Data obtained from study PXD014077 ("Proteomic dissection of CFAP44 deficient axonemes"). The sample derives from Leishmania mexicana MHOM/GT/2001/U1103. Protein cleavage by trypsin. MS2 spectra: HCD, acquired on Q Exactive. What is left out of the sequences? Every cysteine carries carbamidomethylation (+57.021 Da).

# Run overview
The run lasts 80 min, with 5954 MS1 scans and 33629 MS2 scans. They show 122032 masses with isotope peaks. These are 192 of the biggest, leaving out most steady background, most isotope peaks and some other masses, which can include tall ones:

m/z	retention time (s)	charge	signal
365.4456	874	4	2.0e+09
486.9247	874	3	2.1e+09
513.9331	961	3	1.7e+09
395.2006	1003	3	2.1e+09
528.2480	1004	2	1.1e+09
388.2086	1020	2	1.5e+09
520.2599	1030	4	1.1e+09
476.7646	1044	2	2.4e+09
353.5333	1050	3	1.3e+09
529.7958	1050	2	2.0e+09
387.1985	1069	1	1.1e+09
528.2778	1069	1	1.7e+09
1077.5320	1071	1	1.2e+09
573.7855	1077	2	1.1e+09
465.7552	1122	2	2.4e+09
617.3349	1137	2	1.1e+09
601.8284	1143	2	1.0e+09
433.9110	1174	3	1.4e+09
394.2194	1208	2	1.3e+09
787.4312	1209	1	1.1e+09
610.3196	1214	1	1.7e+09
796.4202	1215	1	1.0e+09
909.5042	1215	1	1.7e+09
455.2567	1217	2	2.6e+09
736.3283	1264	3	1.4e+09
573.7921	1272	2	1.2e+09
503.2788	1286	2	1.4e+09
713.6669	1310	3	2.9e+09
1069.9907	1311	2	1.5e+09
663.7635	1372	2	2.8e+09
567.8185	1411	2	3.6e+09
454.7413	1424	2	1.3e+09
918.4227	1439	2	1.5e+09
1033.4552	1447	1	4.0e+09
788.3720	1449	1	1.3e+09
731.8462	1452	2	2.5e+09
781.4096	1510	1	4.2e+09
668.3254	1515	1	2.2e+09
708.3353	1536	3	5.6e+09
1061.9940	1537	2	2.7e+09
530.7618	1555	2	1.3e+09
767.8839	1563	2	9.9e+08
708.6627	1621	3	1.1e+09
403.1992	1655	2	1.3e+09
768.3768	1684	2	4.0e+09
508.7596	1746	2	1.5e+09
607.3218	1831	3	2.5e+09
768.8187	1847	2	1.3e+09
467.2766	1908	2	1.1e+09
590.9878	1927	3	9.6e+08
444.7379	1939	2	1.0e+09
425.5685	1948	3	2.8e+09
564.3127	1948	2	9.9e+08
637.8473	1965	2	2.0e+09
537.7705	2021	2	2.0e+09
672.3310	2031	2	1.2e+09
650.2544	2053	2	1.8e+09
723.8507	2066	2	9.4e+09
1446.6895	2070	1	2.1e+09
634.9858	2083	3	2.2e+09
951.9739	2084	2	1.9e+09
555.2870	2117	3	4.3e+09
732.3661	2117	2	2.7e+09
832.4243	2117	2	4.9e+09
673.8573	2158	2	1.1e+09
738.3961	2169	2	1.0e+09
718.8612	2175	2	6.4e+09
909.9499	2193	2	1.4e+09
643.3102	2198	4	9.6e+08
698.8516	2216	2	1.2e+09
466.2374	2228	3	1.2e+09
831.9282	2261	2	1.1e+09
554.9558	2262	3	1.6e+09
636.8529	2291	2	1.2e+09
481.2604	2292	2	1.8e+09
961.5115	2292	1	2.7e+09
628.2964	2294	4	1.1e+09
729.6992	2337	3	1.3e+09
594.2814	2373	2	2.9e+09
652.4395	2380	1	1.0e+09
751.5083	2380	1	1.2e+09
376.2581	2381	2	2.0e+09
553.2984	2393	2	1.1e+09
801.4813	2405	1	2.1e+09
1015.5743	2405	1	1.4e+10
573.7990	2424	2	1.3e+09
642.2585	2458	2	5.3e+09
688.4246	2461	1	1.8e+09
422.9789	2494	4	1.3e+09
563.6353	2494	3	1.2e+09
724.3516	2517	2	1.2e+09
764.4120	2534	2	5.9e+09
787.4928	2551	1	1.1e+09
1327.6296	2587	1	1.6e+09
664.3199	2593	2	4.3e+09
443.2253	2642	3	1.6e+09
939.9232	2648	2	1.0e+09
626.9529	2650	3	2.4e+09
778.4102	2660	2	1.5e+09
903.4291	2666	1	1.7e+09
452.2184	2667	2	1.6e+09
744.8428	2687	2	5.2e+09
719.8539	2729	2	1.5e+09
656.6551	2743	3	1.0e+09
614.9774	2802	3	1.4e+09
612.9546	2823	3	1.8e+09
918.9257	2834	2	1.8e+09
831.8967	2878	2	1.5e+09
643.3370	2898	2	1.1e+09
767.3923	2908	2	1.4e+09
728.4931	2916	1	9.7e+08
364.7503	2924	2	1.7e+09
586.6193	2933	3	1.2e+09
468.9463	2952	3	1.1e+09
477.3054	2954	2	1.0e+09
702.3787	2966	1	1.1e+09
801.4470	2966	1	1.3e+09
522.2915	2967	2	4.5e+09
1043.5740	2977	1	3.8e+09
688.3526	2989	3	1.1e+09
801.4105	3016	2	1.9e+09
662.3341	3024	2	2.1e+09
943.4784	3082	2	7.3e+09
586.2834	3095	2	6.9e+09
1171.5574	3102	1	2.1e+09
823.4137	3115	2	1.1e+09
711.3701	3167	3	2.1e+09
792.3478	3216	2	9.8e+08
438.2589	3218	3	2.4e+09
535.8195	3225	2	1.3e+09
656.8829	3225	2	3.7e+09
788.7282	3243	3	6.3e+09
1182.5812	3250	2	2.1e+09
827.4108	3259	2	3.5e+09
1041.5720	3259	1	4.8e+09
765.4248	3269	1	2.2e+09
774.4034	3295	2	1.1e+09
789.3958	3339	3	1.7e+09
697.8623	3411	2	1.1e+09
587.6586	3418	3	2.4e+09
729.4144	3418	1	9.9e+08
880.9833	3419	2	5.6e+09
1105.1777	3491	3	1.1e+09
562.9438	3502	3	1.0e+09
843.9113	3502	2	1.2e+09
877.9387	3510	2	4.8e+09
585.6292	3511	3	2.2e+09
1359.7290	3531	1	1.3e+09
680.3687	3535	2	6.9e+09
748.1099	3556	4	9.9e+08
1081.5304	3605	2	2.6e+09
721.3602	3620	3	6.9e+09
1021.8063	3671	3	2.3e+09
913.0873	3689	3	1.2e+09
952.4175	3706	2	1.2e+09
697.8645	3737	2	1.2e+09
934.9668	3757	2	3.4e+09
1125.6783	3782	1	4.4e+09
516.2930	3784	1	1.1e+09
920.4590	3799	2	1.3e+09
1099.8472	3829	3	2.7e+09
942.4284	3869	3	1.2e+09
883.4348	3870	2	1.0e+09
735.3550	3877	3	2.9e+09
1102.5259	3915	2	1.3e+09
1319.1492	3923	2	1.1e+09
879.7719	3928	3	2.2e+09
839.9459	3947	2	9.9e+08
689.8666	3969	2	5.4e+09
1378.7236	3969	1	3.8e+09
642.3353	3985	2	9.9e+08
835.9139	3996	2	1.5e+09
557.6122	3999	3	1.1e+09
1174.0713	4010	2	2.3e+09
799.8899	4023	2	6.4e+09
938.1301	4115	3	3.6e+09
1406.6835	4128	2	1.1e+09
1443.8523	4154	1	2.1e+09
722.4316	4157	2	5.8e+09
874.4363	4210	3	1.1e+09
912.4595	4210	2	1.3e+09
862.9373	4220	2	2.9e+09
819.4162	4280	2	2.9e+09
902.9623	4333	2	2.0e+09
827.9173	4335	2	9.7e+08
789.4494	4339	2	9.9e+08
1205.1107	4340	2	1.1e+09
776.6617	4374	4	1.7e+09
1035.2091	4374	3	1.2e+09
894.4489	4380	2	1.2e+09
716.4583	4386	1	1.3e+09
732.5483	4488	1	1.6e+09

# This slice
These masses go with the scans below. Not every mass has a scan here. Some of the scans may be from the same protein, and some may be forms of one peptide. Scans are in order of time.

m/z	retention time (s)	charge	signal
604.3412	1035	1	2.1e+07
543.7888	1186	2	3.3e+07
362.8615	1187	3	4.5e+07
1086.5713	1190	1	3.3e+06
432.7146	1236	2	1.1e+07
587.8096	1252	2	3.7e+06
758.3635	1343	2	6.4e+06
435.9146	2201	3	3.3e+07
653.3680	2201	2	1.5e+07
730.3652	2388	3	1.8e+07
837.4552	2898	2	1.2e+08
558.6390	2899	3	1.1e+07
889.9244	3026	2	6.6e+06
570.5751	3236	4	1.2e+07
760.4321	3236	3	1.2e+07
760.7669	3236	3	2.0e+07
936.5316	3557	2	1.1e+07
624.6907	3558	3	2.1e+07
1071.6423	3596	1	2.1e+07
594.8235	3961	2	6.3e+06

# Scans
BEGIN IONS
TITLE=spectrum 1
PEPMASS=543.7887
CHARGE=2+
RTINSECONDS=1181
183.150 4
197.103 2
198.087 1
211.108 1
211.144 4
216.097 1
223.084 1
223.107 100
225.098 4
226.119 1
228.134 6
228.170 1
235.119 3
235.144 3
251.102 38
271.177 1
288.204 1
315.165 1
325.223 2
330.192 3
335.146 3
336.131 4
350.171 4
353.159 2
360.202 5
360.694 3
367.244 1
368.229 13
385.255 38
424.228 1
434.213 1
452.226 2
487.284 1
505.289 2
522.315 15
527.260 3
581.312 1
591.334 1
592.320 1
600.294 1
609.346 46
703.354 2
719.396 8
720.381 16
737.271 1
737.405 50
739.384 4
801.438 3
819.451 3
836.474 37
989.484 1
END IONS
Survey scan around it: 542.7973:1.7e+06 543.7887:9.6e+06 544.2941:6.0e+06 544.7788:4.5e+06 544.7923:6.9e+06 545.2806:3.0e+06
Fragment matches: 183.15: PL-CO internal; 197.10: SH-CO internal; 198.09: QS-H2O internal; 211.14: PL internal; 216.10: QS internal; 223.11: a2; 225.10: SH internal; 228.13: VQ internal; 235.12: HP internal; 251.10: b2; 271.18: y2-NH3; 288.20: y2; 315.17: VQS internal; 335.15: QSH-H2O internal; 350.17: b3; 353.16: QSH internal; 360.20: y6-H2O++; 360.69: y6-NH3++; 367.24: y3-H2O; 368.23: y3-NH3; 385.26: y3; 452.23: VQSH internal; 505.29: y4-NH3; 522.32: y4; 591.33: y5-H2O; 592.32: y5-NH3; 609.35: y5; 719.40: y6-H2O; 720.38: y6-NH3; 737.41: y6; 819.45: y7-NH3; 836.47: y7
Proposed sequence: SYVQSHPLR, probability 99%
From: Uncharacterized protein (LMXM_14_0260, E9APL9)

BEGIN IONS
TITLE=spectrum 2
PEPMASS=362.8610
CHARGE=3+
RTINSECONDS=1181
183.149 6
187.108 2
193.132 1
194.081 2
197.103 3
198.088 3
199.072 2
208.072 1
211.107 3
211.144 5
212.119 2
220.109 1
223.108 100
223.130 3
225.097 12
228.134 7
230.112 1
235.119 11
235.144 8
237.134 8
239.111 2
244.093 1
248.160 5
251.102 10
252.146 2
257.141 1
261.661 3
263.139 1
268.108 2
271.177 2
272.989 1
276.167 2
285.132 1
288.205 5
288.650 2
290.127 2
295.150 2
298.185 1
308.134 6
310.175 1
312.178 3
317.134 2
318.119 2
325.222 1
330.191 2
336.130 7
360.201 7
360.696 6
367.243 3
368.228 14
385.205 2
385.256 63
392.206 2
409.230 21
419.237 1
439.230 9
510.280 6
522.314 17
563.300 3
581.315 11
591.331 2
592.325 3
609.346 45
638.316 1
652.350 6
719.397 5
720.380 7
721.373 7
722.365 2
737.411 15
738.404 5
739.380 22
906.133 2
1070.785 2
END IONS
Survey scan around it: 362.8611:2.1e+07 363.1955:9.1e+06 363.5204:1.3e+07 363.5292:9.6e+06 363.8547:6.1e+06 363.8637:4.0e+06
The same neutral mass as scan 1, in a different charge state and at about the same time. The peaks in common include that scan's b2, y2, y3, y4, y5 and y6.
Fragment matches: 183.15: PL-CO internal; 193.13: y3++; 197.10: SH-CO internal; 211.14: PL internal; 223.11: a2; 225.10: SH internal; 228.13: VQ internal; 235.12: HP internal; 235.14: YV-CO internal; 251.10: b2; 261.66: y4++; 263.14: YV internal; 271.18: y2-NH3; 288.21: y2; 360.20: y6-H2O++; 360.70: y6-NH3++; 367.24: y3-H2O; 368.23: y3-NH3; 385.26: y3; 522.31: y4; 591.33: y5-H2O; 592.33: y5-NH3; 609.35: y5; 719.40: y6-H2O; 720.38: y6-NH3; 737.41: y6
Proposed sequence: SYVQSHPLR, probability 99%
From: Uncharacterized protein (LMXM_14_0260, E9APL9)
Probable co-eluting peptide: YSVSAATPHR, charge 3, m/z 363.52; its peaks: 312.18: y2; 409.23: y3; 510.28: y4; 581.32: y5; 652.35: y6; 739.38: y7

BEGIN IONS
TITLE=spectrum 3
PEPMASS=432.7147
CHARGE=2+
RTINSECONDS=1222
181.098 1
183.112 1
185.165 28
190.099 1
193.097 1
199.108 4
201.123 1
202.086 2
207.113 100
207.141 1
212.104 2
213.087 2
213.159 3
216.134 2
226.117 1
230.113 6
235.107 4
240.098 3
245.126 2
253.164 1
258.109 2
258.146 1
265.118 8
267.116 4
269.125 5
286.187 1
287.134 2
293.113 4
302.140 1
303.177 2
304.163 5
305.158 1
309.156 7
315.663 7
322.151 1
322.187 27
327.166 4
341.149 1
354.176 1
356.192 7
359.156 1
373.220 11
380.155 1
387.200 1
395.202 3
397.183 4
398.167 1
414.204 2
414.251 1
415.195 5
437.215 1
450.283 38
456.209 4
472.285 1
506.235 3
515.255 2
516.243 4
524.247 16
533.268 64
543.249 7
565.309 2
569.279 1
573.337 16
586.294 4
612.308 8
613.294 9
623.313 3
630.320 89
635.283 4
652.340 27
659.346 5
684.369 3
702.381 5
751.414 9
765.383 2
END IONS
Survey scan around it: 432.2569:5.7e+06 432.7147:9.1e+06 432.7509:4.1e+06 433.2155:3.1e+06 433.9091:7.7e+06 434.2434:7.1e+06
Fragment matches: 181.10: PT-H2O internal; 199.11: PT internal; 207.11: a2; 212.10: TQ-H2O internal; 230.11: TQ internal; 235.11: b2; 240.10: QE-H2O internal; 258.11: QE internal; 287.13: y2-NH3; 304.16: y2; 309.16: PTQ-H2O internal; 315.66: y5++; 327.17: PTQ internal; 359.16: TQE internal; 414.20: y3-H2O; 415.20: b4-H2O; 456.21: PTQE internal; 515.26: y4-H2O; 516.24: y4-NH3; 533.27: y4; 543.25: b5-H2O; 612.31: y5-H2O; 613.29: y5-NH3; 630.32: y5
Proposed sequence: SFPTQER, probability 60%
From: Uncharacterized protein (LMXM_14_0260, E9APL9), if the peptide is right

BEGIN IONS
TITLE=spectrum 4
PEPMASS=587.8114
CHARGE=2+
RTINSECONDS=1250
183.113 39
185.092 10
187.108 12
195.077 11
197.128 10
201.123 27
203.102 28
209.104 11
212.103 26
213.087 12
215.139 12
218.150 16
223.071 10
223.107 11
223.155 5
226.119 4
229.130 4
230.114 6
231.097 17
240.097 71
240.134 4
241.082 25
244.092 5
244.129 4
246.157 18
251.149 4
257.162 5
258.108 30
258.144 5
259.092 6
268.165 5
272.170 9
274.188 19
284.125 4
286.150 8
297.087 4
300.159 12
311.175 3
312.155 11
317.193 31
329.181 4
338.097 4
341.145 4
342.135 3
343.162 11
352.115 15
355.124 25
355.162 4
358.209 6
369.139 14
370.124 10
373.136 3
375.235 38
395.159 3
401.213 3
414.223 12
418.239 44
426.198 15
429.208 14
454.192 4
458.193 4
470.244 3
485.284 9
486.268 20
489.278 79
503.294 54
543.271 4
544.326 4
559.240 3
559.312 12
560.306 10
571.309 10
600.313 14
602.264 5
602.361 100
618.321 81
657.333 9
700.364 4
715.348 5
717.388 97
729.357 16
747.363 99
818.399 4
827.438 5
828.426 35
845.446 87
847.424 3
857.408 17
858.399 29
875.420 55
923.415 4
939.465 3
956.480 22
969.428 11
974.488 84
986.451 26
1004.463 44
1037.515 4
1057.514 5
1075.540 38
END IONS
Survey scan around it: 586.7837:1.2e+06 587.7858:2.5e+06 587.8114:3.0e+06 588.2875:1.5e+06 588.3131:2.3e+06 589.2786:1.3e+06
Fragment matches: 183.11: b2-H2O; 201.12: b2; 257.16: y2-NH3; 274.19: y2; 312.16: b3-H2O; 329.18: VQT internal; 343.16: QDV internal; 355.12: EQD-H2O internal; 358.21: y3-NH3; 373.14: EQD internal; 375.24: y3; 414.22: y7-H2O++; 485.28: y4-H2O; 486.27: y4-NH3; 503.29: y4; 602.36: y5; 700.36: y6-NH3; 717.39: y6; 827.44: y7-H2O; 828.43: y7-NH3; 845.45: y7; 956.48: y8-H2O; 974.49: y8; 1075.54: y9
Proposed sequence: VTEQDVQTVR, probability 90%
From: Uncharacterized protein (LMXM_16_0970, E9AQQ6)
Probable co-eluting peptide: GIEQEEATAAR, charge 2, m/z 587.79; its peaks: 246.16: y2; 317.19: y3; 418.24: y4; 489.28: y5; 618.32: y6; 747.36: y7; 875.42: y8; 1004.46: y9

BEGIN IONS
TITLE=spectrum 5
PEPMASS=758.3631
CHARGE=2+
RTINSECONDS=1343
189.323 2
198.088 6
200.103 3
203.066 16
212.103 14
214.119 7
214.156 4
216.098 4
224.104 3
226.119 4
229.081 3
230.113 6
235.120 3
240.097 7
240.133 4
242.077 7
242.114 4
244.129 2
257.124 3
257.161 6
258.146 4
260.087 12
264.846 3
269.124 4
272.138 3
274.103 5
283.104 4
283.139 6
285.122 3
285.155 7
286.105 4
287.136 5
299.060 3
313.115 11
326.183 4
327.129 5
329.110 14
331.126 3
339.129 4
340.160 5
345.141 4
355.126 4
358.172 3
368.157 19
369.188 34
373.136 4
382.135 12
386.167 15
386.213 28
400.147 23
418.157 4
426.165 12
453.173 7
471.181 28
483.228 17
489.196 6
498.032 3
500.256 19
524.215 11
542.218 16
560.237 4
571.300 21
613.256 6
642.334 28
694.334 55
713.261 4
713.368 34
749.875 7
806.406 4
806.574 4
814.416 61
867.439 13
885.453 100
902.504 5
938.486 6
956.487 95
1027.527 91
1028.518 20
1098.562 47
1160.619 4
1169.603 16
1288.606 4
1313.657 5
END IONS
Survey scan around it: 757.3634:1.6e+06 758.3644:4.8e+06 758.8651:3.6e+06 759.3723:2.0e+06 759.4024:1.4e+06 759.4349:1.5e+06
Fragment matches: 198.09: GSA-H2O internal; 203.07: b2; 212.10: NP internal; 214.12: AAA internal; 216.10: GSA internal; 226.12: AAT-H2O internal; 230.11: SAA internal; 242.08: b3-H2O; 244.13: AAT internal; 257.12: AAN internal; 260.09: b3; 272.14: y2-NH3; 283.14: ANP internal; 285.16: AAAA internal; 287.14: GSAA internal; 329.11: b4-H2O; 331.13: DGSA internal; 369.19: y3-NH3; 386.21: y3; 400.15: b5-H2O; 418.16: b5; 471.18: b6-H2O; 483.23: y4-NH3; 489.20: b6; 500.26: y4; 542.22: b7-H2O; 571.30: y5; 613.26: b8-H2O; 642.33: y6; 713.37: y7; 814.42: y8; 867.44: y9-H2O; 885.45: y9; 938.49: y10-H2O; 956.49: y10; 1027.53: y11; 1098.56: y12; 1169.60: y13; 1313.66: y15
Proposed sequence: SDGSAAAAATAAANPNR, probability 99%
From: Anoctamin transmembrane domain-containing protein (LMXM_13_0740, E9AP98)

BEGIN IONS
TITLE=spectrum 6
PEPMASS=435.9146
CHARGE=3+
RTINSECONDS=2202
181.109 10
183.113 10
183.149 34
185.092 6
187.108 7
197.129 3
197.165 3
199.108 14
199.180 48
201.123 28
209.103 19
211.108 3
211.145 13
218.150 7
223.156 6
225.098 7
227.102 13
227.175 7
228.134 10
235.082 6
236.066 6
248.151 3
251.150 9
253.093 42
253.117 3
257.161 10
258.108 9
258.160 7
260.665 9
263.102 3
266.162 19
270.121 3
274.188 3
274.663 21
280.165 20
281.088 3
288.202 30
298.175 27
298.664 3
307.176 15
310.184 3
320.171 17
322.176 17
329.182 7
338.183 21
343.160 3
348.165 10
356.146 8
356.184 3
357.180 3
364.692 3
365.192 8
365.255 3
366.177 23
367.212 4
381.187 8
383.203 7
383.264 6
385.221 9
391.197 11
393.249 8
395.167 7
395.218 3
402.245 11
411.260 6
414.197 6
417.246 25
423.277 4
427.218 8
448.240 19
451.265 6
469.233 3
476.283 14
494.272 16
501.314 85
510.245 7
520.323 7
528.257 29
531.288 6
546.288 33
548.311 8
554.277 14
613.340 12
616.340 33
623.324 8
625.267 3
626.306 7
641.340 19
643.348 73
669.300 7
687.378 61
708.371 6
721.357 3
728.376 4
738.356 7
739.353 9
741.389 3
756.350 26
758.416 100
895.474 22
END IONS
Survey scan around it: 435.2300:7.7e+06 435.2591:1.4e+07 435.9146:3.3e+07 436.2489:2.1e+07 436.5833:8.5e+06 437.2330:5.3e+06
Fragment matches: 183.15: a2; 211.15: b2; 257.16: y2-NH3; 258.11: AAD internal; 274.19: y2; 274.66: b5++; 280.17: b3-H2O; 298.18: b3; 310.18: b6++; 320.17: SLH-H2O internal; 338.18: SLH internal; 343.16: DVQ internal; 383.26: a4; 385.22: y3-NH3; 393.25: b4-H2O; 395.17: HAAD internal; 402.25: y3; 411.26: b4; 414.20: ADVQ internal; 448.24: y8++; 451.27: LSLH internal; 501.31: y4; 616.34: y5; 687.38: y6; 741.39: y7-NH3; 758.42: y7; 895.47: y8
Proposed sequence: PLSLHAADVQVR, probability 99%
From: Uncharacterized protein (LMXM_14_0260, E9APL9)

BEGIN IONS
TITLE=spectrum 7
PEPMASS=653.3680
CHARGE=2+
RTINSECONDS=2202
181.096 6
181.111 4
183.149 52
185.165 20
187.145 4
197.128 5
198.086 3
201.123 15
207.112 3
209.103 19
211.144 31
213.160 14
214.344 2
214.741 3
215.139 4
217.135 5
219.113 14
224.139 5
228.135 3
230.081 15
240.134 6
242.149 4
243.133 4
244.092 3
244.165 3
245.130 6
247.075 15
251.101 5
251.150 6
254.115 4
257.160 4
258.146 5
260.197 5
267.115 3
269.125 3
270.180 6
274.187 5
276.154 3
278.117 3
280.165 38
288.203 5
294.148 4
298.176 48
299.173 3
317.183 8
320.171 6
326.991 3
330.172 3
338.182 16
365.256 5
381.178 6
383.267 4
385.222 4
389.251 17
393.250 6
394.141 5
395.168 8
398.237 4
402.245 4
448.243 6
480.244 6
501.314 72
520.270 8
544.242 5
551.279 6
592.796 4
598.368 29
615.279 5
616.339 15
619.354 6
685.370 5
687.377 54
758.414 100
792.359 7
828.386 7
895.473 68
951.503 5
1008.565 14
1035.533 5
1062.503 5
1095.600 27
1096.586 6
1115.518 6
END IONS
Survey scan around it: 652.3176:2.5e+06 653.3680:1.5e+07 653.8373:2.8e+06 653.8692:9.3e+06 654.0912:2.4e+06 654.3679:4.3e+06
The same neutral mass as scan 6, at another charge and at about the same time. The peaks in common include that scan's y2, y3, y4, y5, y6, y7, y8 and y8++.
Fragment matches: 183.15: a2; 201.12: LS internal; 209.10: HA internal; 211.14: b2; 228.14: VQ internal; 251.15: LH internal; 257.16: y2-NH3; 270.18: a3; 274.19: y2; 280.17: b3-H2O; 298.18: b3; 320.17: SLH-H2O internal; 338.18: SLH internal; 385.22: y3-NH3; 393.25: b4-H2O; 395.17: HAAD internal; 402.25: y3; 448.24: y8++; 501.31: y4; 616.34: y5; 619.35: b6; 687.38: y6; 758.41: y7; 895.47: y8; 1008.57: y9; 1095.60: y10
Proposed sequence: PLSLHAADVQVR, probability 99%
From: Uncharacterized protein (LMXM_14_0260, E9APL9)

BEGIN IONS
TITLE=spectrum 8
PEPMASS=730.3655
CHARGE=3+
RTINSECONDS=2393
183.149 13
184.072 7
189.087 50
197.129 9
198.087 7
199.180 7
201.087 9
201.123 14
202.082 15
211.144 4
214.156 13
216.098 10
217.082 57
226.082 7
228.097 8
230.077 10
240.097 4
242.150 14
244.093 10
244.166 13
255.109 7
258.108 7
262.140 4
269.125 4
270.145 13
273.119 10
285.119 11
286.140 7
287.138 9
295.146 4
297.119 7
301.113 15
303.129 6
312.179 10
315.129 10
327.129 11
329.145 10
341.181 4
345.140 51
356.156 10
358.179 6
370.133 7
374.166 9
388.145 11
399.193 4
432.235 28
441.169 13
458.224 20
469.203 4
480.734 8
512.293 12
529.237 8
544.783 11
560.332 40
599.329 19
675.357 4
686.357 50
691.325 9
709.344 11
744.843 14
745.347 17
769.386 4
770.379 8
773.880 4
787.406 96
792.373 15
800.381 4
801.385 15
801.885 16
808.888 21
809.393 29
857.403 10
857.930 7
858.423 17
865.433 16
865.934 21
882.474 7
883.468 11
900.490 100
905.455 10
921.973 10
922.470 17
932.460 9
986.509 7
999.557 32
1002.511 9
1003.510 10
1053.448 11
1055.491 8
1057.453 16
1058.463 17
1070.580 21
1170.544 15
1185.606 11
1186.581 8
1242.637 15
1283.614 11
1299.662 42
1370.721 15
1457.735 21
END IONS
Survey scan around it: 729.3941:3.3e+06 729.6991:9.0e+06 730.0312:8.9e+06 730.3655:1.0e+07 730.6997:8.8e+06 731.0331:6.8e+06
Fragment matches: 198.09: SAG-H2O internal; 216.10: SAG internal; 230.08: GGD internal; 244.09: GDA internal; 255.11: NSA-H2O internal; 269.13: b3-H2O; 273.12: NSA internal; 285.12: TNS-H2O internal; 286.14: DAV internal; 287.14: b3; 295.15: y2-NH3; 301.11: AGGD internal; 303.13: TNS internal; 312.18: y2; 356.16: b4-H2O; 374.17: b4; 512.29: y4; 599.33: y5; 686.36: y6; 769.39: y7-H2O; 770.38: y7-NH3; 787.41: y7; 801.39: b9-H2O; 882.47: y8-H2O; 883.47: y8-NH3; 900.49: y8; 999.56: y9; 1070.58: y10; 1185.61: y11; 1242.64: y12; 1299.66: y13; 1370.72: y14; 1457.74: y15
Proposed sequence: ATNSASSLSAGGDAVLTSSSLHR, probability 99%
From: Uncharacterized protein (LMXM_13_0250, E9AP59)
Probable co-eluting peptide: SEQLIAENVDRQEDAWRK, charge 3, m/z 729.70; its peaks: 217.08: b2; 345.14: b3; 458.22: b4; 560.33: y4; 675.36: y5; 932.46: y7

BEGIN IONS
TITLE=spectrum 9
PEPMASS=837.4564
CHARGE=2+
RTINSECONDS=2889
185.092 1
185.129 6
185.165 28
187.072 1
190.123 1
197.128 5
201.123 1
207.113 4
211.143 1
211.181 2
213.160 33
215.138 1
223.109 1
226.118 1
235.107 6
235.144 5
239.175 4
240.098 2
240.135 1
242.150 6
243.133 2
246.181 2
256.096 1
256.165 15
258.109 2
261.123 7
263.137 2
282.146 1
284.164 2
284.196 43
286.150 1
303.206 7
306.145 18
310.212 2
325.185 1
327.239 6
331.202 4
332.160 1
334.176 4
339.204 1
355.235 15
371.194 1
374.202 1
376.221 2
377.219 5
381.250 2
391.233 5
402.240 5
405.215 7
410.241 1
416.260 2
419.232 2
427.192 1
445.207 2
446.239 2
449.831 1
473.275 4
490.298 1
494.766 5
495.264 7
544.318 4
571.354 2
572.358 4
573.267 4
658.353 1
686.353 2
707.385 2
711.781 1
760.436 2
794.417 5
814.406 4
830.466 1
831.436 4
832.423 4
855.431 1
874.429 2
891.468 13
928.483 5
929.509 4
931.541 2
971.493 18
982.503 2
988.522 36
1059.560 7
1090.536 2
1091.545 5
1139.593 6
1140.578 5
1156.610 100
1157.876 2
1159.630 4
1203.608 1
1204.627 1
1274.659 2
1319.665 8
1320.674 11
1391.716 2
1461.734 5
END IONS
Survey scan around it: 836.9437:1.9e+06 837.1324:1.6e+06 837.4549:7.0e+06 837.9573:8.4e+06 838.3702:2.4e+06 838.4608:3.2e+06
Fragment matches: 185.09: PS internal; 185.13: IA internal; 185.17: a2; 207.11: AY-CO internal; 213.16: b2; 235.11: AY internal; 242.15: QL internal; 256.17: IAA internal; 261.12: YP internal; 282.15: PPS internal; 284.20: b3; 286.15: y2-NH3; 306.15: AAY internal; 327.24: a4; 332.16: AYP internal; 355.24: b4; 405.22: YQL internal; 416.26: y3; 419.23: IAAY internal; 445.21: PPSY internal; 446.24: y7++; 494.77: y8++; 544.32: y4; 573.27: PPSYQ internal; 686.35: PPSYQL internal; 707.39: y5; 794.42: y6; 874.43: y7-NH3; 891.47: y7; 971.49: y8-NH3; 988.52: y8; 1059.56: y9; 1139.59: y10-NH3; 1156.61: y10; 1319.67: y11; 1320.67: y11 iso1; 1461.73: y13
Proposed sequence: VIAAYPAPPSYQLQR, probability 99%
From: Uncharacterized protein (LMXM_14_0260, E9APL9)

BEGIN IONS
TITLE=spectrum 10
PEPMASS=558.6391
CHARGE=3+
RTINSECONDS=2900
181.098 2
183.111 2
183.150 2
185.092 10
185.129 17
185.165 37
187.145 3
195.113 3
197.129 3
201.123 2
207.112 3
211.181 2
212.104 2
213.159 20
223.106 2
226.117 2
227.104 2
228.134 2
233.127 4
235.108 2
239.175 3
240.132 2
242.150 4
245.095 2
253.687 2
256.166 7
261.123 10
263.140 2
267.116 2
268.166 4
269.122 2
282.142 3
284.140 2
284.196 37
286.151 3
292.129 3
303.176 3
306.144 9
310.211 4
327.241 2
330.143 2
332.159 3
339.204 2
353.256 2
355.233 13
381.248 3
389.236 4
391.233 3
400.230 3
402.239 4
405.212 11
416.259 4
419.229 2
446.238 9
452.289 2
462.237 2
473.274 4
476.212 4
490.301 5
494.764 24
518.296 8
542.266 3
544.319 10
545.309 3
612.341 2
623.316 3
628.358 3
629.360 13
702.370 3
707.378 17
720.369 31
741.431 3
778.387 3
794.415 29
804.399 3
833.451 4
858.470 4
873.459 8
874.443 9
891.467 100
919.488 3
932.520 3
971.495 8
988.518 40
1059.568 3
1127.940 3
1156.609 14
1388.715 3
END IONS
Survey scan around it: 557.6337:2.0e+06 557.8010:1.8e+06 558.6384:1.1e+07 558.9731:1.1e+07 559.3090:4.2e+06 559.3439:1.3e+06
Same neutral mass as scan 9, at another charge and at about the same time. Recurring here: scan 9's y4, y5, y6, y7, y7++, y8, y8++ and y10.
Fragment matches: 185.09: PS internal; 185.13: IA internal; 185.17: a2; 195.11: PP internal; 207.11: AY-CO internal; 213.16: b2; 233.13: YP-CO internal; 235.11: AY internal; 242.15: QL internal; 256.17: IAA internal; 261.12: YP internal; 282.14: PPS internal; 284.20: b3; 286.15: y2-NH3; 292.13: YQ internal; 303.18: y2; 306.14: AAY internal; 327.24: a4; 332.16: AYP internal; 355.23: b4; 405.21: YQL internal; 416.26: y3; 419.23: IAAY internal; 446.24: y7++; 476.21: PSYQ internal; 490.30: a5; 494.76: y8++; 518.30: b5; 544.32: y4; 707.38: y5; 794.42: y6; 873.46: y7-H2O; 874.44: y7-NH3; 891.47: y7; 971.50: y8-NH3; 988.52: y8; 1156.61: y10
Proposed sequence: VIAAYPAPPSYQLQR, probability 99%
From: Uncharacterized protein (LMXM_14_0260, E9APL9)

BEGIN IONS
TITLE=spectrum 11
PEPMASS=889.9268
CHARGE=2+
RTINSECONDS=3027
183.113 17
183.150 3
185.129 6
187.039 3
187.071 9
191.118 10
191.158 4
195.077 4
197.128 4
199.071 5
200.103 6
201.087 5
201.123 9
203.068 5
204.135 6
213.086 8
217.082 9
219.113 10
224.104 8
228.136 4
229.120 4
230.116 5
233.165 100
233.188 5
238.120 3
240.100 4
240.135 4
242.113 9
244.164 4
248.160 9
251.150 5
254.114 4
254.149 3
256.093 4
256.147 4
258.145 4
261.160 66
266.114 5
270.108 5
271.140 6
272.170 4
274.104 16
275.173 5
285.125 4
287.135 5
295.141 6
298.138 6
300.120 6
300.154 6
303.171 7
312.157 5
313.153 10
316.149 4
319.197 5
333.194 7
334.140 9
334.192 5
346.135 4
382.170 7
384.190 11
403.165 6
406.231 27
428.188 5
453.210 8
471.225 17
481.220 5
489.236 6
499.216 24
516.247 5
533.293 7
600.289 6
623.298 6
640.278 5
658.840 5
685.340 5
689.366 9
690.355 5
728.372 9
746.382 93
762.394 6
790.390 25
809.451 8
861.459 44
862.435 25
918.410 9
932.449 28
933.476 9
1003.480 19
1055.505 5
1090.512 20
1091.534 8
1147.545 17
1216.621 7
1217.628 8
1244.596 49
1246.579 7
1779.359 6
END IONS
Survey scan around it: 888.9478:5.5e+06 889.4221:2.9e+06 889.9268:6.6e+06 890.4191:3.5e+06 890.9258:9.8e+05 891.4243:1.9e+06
Fragment matches: 187.07: AD internal; 191.12: FA-CO internal; 203.07: DS internal; 219.11: FA internal; 224.10: SPG-H2O internal; 230.12: SAA internal; 233.17: a2; 242.11: SPG internal; 248.16: y2; 256.09: ADS-H2O internal; 261.16: b2; 270.11: DGP internal; 274.10: ADS internal; 287.14: GSAA internal; 300.12: DSP internal; 313.15: PGSA internal; 319.20: y3; 334.14: FAD internal; 384.19: PGSAA internal; 406.23: y4; 499.22: PGSAAD internal; 516.25: b5-H2O; 689.37: y6; 728.37: y7-H2O; 746.38: y7; 932.45: y9; 1003.48: y10; 1090.51: y11; 1147.55: y12; 1244.60: y13
Proposed sequence: LFADSPGSAADGPWSATK as its M+1 isotope, probability 99%
From: Uncharacterized protein (LMXM_13_0250, E9AP59)

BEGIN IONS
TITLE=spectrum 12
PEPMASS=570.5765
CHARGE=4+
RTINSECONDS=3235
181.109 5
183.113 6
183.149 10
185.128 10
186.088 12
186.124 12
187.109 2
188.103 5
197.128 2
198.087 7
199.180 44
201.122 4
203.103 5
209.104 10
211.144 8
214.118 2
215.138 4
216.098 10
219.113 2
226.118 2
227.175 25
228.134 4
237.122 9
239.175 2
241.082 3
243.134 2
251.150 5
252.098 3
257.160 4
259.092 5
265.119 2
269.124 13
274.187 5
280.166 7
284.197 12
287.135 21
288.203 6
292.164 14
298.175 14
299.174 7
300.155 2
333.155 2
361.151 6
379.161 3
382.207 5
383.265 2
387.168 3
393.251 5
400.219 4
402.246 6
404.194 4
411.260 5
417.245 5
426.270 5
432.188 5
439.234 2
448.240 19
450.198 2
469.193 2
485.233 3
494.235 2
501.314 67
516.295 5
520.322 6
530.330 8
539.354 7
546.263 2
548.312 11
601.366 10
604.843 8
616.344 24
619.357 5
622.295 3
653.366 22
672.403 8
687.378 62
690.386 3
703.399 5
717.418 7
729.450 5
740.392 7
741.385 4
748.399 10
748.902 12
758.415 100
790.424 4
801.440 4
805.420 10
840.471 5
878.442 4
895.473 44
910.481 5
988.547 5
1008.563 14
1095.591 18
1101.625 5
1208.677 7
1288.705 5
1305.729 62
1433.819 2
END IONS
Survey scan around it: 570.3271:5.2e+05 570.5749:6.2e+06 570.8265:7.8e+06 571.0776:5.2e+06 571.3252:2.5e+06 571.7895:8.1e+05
Against scan 6, the neutral mass is about 973.55 Da heavier. Recurring here: scan 6's y2, y3, y4, y5, y6, y7, y8 and y8++.
Fragment matches: 181.11: HA-CO internal; 183.11: LS-H2O internal; 183.15: PL-CO internal; 185.13: LA internal; 186.09: AN internal; 188.10: NT-CO internal; 198.09: NT-H2O internal; 199.18: IL-CO internal; 201.12: LS internal; 209.10: HA internal; 211.14: PL internal; 216.10: NT internal; 227.18: IL internal; 228.13: VQ internal; 237.12: TY-CO internal; 251.15: LH internal; 257.16: y2-NH3; 265.12: TY internal; 269.12: ANT-H2O internal; 274.19: y2; 280.17: PLS-H2O internal; 284.20: b3; 287.14: ANT internal; 292.16: YK internal; 298.18: PLS internal; 361.15: NTY-H2O internal; 379.16: NTY internal; 400.22: LANT internal; 402.25: y3; 411.26: PLSL internal; 426.27: KPLS internal; 439.23: y8-H2O++; 448.24: y8++; 450.20: ANTY internal; 501.31: y4; 604.84: y11++; 616.34: y5; 619.36: PLSLHA internal; 653.37: y12++; 687.38: y6; 717.42: y13++; 741.39: y7-NH3; 758.42: y7; 840.47: y15-H2O++; 878.44: y8-NH3; 895.47: y8; 1008.56: y9; 1095.59: y10; 1208.68: y11; 1288.71: y12-NH3; 1305.73: y12; 1433.82: y13
Proposed sequence: GILLANTYKPLSLHAADVQVR, probability 99%
From: Uncharacterized protein (LMXM_14_0260, E9APL9)

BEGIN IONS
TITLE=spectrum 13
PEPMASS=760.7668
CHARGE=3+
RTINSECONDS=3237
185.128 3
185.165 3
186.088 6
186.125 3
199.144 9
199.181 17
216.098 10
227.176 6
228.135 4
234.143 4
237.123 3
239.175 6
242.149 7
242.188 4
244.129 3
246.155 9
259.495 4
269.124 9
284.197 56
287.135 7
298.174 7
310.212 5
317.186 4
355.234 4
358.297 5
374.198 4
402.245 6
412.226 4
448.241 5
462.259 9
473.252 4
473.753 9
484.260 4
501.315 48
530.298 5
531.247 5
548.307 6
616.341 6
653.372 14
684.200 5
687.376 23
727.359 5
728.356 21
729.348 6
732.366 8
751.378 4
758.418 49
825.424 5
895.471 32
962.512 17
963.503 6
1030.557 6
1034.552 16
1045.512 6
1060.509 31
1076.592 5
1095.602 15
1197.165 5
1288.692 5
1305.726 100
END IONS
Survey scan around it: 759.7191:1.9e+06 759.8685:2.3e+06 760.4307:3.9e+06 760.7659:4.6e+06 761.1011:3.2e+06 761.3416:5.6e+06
Fragment matches: 185.13: LA internal; 186.09: AN internal; 199.18: IL-CO internal; 216.10: NT internal; 227.18: IL internal; 228.14: VQ internal; 269.12: ANT-H2O internal; 284.20: b3; 287.14: ANT internal; 298.17: PLS internal; 402.25: y3; 448.24: y8++; 501.32: y4; 548.31: y10++; 616.34: y5; 653.37: y12++; 687.38: y6; 758.42: y7; 895.47: y8; 1095.60: y10; 1288.69: y12-NH3; 1305.73: y12
Proposed sequence: GILLANTYKPLSLHAADVQVR as its M+1 isotope, probability 80%; or GILLAN(+0.98)TYKPLSLHAADVQVR, probability 10%
Deamidation and a 13C precursor both add about 1 Da.
From: Uncharacterized protein (LMXM_14_0260, E9APL9)

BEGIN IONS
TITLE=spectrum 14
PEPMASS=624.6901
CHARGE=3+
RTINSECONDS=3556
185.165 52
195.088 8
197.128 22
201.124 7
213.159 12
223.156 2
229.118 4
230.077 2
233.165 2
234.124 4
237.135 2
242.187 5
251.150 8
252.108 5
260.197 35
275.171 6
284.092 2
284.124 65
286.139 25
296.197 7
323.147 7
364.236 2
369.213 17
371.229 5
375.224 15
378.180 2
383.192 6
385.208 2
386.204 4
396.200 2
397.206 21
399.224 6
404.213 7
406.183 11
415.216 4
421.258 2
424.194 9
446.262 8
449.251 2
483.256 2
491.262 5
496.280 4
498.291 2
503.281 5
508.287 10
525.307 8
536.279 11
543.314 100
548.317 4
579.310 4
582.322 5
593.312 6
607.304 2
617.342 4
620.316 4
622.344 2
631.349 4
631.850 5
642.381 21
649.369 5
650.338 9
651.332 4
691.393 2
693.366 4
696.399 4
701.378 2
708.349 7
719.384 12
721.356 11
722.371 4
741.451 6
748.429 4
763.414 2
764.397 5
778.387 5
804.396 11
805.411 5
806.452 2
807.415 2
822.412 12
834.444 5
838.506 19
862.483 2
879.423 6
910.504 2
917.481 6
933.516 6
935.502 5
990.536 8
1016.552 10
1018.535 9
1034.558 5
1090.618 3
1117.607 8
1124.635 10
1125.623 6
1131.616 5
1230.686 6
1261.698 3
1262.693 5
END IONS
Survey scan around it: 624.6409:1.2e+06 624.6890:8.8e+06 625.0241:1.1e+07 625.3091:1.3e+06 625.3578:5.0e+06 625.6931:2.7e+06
Fragment matches: 185.17: a2; 195.09: HG internal; 197.13: PV internal; 201.12: DL-CO internal; 213.16: b2; 223.16: LH-CO internal; 229.12: DL internal; 242.19: a3; 251.15: LH internal; 252.11: HGG internal; 260.20: y2; 284.12: PAD internal; 286.14: LGD internal; 296.20: PVV internal; 323.15: HGGA internal; 364.24: LLH internal; 369.21: ATPV internal; 371.23: y7++; 375.22: y3; 383.19: VPAD internal; 385.21: b4; 397.21: PADL internal; 399.22: LGDL internal; 421.26: LLHG internal; 446.26: y4; 498.29: b5; 525.31: y5-H2O; 543.31: y5; 579.31: PVVPAD internal; 622.34: y13-H2O++; 631.35: y13++; 631.85: y13++ iso1; 642.38: y6; 741.45: y7; 748.43: b7; 838.51: y8; 862.48: b9; 933.52: b10; 1016.55: b11-H2O; 1034.56: b11; 1124.64: y12; 1131.62: b12; 1230.69: b13; 1261.70: y13; 1262.69: y13 iso1
Proposed sequence: VLGDLLHGGATPVVPADLK, probability 99%
From: Anoctamin transmembrane domain-containing protein (LMXM_13_0740, E9AP98)

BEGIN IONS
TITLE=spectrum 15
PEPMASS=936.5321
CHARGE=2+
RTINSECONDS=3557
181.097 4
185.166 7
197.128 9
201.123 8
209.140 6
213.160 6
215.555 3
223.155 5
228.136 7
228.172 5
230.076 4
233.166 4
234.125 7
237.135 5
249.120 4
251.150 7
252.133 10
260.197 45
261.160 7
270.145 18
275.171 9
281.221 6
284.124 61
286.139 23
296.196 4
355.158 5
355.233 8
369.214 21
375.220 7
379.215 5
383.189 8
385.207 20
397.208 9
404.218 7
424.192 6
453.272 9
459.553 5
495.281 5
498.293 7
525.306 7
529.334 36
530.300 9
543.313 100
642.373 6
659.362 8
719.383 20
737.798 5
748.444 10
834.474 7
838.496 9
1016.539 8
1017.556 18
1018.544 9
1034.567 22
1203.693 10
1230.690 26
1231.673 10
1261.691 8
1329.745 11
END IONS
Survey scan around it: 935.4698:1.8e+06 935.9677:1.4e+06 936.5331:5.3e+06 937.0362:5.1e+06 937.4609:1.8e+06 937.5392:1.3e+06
Same neutral mass as scan 14, at another charge and at about the same time. Recurring here: that scan's b11, b13, y2, y3, y5, y6, y8 and y13.
Fragment matches: 185.17: a2; 197.13: PV internal; 213.16: b2; 223.16: LH-CO internal; 251.15: LH internal; 252.13: ATP-H2O internal; 260.20: y2; 270.15: ATP internal; 284.12: PAD internal; 286.14: LGD internal; 296.20: PVV internal; 369.21: ATPV internal; 375.22: y3; 383.19: VPAD internal; 385.21: b4; 397.21: PADL internal; 498.29: b5; 525.31: y5-H2O; 543.31: y5; 642.37: y6; 748.44: b7; 838.50: y8; 1016.54: b11-H2O; 1034.57: b11; 1230.69: b13; 1261.69: y13; 1329.75: b14
Proposed sequence: VLGDLLHGGATPVVPADLK, probability 99%
From: Anoctamin transmembrane domain-containing protein (LMXM_13_0740, E9AP98)

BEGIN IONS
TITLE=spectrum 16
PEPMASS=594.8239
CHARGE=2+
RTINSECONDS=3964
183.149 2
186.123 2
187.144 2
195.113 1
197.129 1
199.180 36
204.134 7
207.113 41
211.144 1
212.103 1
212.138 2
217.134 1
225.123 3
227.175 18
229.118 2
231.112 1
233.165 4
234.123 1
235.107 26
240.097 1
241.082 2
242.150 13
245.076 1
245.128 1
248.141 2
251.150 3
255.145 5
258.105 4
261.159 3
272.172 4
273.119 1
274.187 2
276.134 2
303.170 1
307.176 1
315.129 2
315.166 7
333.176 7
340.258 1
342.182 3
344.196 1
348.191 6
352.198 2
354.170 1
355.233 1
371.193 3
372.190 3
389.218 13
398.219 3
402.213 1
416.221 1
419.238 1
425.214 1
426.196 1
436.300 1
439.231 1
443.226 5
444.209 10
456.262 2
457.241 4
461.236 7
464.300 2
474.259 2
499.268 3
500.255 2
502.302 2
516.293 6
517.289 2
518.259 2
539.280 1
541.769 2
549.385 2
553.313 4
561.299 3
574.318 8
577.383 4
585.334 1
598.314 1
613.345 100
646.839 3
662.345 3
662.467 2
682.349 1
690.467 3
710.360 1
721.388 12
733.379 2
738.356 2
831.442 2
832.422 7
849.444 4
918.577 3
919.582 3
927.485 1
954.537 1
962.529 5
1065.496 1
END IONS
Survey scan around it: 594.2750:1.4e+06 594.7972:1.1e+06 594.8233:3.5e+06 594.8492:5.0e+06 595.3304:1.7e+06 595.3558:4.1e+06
Fragment matches: 195.11: PP internal; 207.11: a2; 217.13: PF-CO internal; 229.12: ID internal; 233.17: FL-CO internal; 235.11: b2; 245.13: PF internal; 255.15: y2-NH3; 261.16: FL internal; 272.17: y2; 307.18: y5++; 342.18: PPF internal; 348.19: b3; 402.21: y3-NH3; 419.24: y3; 439.23: PPFP internal; 499.27: y4-NH3; 516.29: y4; 613.35: y5; 710.36: y6-H2O; 954.54: y8
Proposed sequence: SFLIDPPFPR, probability 99%
From: Anoctamin transmembrane domain-containing protein (LMXM_13_0740, E9AP98)
Probable co-eluting peptide: LLLQFLQEGK, charge 2, m/z 594.85; its peaks: 204.13: y2; 227.18: b2; 333.18: y3; 340.26: b3; 461.24: y4; 574.32: y5; 721.39: y6; 849.44: y7; 962.53: y8

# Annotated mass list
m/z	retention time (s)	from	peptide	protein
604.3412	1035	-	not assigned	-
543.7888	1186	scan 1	SYVQSHPLR	Uncharacterized protein (E9APL9)
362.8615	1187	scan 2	SYVQSHPLR	Uncharacterized protein (E9APL9)
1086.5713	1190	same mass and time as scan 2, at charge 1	SYVQSHPLR	Uncharacterized protein (E9APL9)
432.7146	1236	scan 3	SFPTQER (uncertain)	Uncharacterized protein (E9APL9), if the peptide is right
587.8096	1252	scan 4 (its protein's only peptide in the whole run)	VTEQDVQTVR	Uncharacterized protein (E9AQQ6) (rests on one peptide)
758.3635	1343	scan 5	SDGSAAAAATAAANPNR	Anoctamin transmembrane domain-containing protein (E9AP98)
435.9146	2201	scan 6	PLSLHAADVQVR	Uncharacterized protein (E9APL9)
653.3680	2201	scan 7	PLSLHAADVQVR	Uncharacterized protein (E9APL9)
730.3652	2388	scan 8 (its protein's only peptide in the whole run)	ATNSASSLSAGGDAVLTSSSLHR	Uncharacterized protein (E9AP59) (rests on one peptide)
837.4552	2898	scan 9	VIAAYPAPPSYQLQR	Uncharacterized protein (E9APL9)
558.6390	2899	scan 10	VIAAYPAPPSYQLQR	Uncharacterized protein (E9APL9)
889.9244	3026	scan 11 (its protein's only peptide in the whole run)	LFADSPGSAADGPWSATK as its M+1 isotope	Uncharacterized protein (E9AP59) (rests on one peptide)
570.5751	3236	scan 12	GILLANTYKPLSLHAADVQVR	Uncharacterized protein (E9APL9)
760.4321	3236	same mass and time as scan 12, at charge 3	GILLANTYKPLSLHAADVQVR	Uncharacterized protein (E9APL9)
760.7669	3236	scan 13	GILLANTYKPLSLHAADVQVR as its M+1 isotope (uncertain)	Uncharacterized protein (E9APL9)
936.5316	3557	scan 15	VLGDLLHGGATPVVPADLK	Anoctamin transmembrane domain-containing protein (E9AP98)
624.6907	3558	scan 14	VLGDLLHGGATPVVPADLK	Anoctamin transmembrane domain-containing protein (E9AP98)
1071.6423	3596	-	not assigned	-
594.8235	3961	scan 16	SFLIDPPFPR	Anoctamin transmembrane domain-containing protein (E9AP98)

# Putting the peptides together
- Scans 1, 2, 6, 7, 9, 10, 12 and 13: 4 peptides of Uncharacterized protein (LMXM_14_0260, E9APL9). These scans cover residues 16-36, 60-74 and 88-96 of its 722 residues. Scan 3 may belong here too.
- Scans 5, 14, 15 and 16: 3 peptides of Anoctamin transmembrane domain-containing protein (LMXM_13_0740, E9AP98). These scans cover residues 362-371, 388-406 and 915-931 of its 994 residues.
- Scans 8 and 11: 2 peptides of Uncharacterized protein (LMXM_13_0250, E9AP59). These scans cover residues 78-100 and 262-279 of its 533 residues.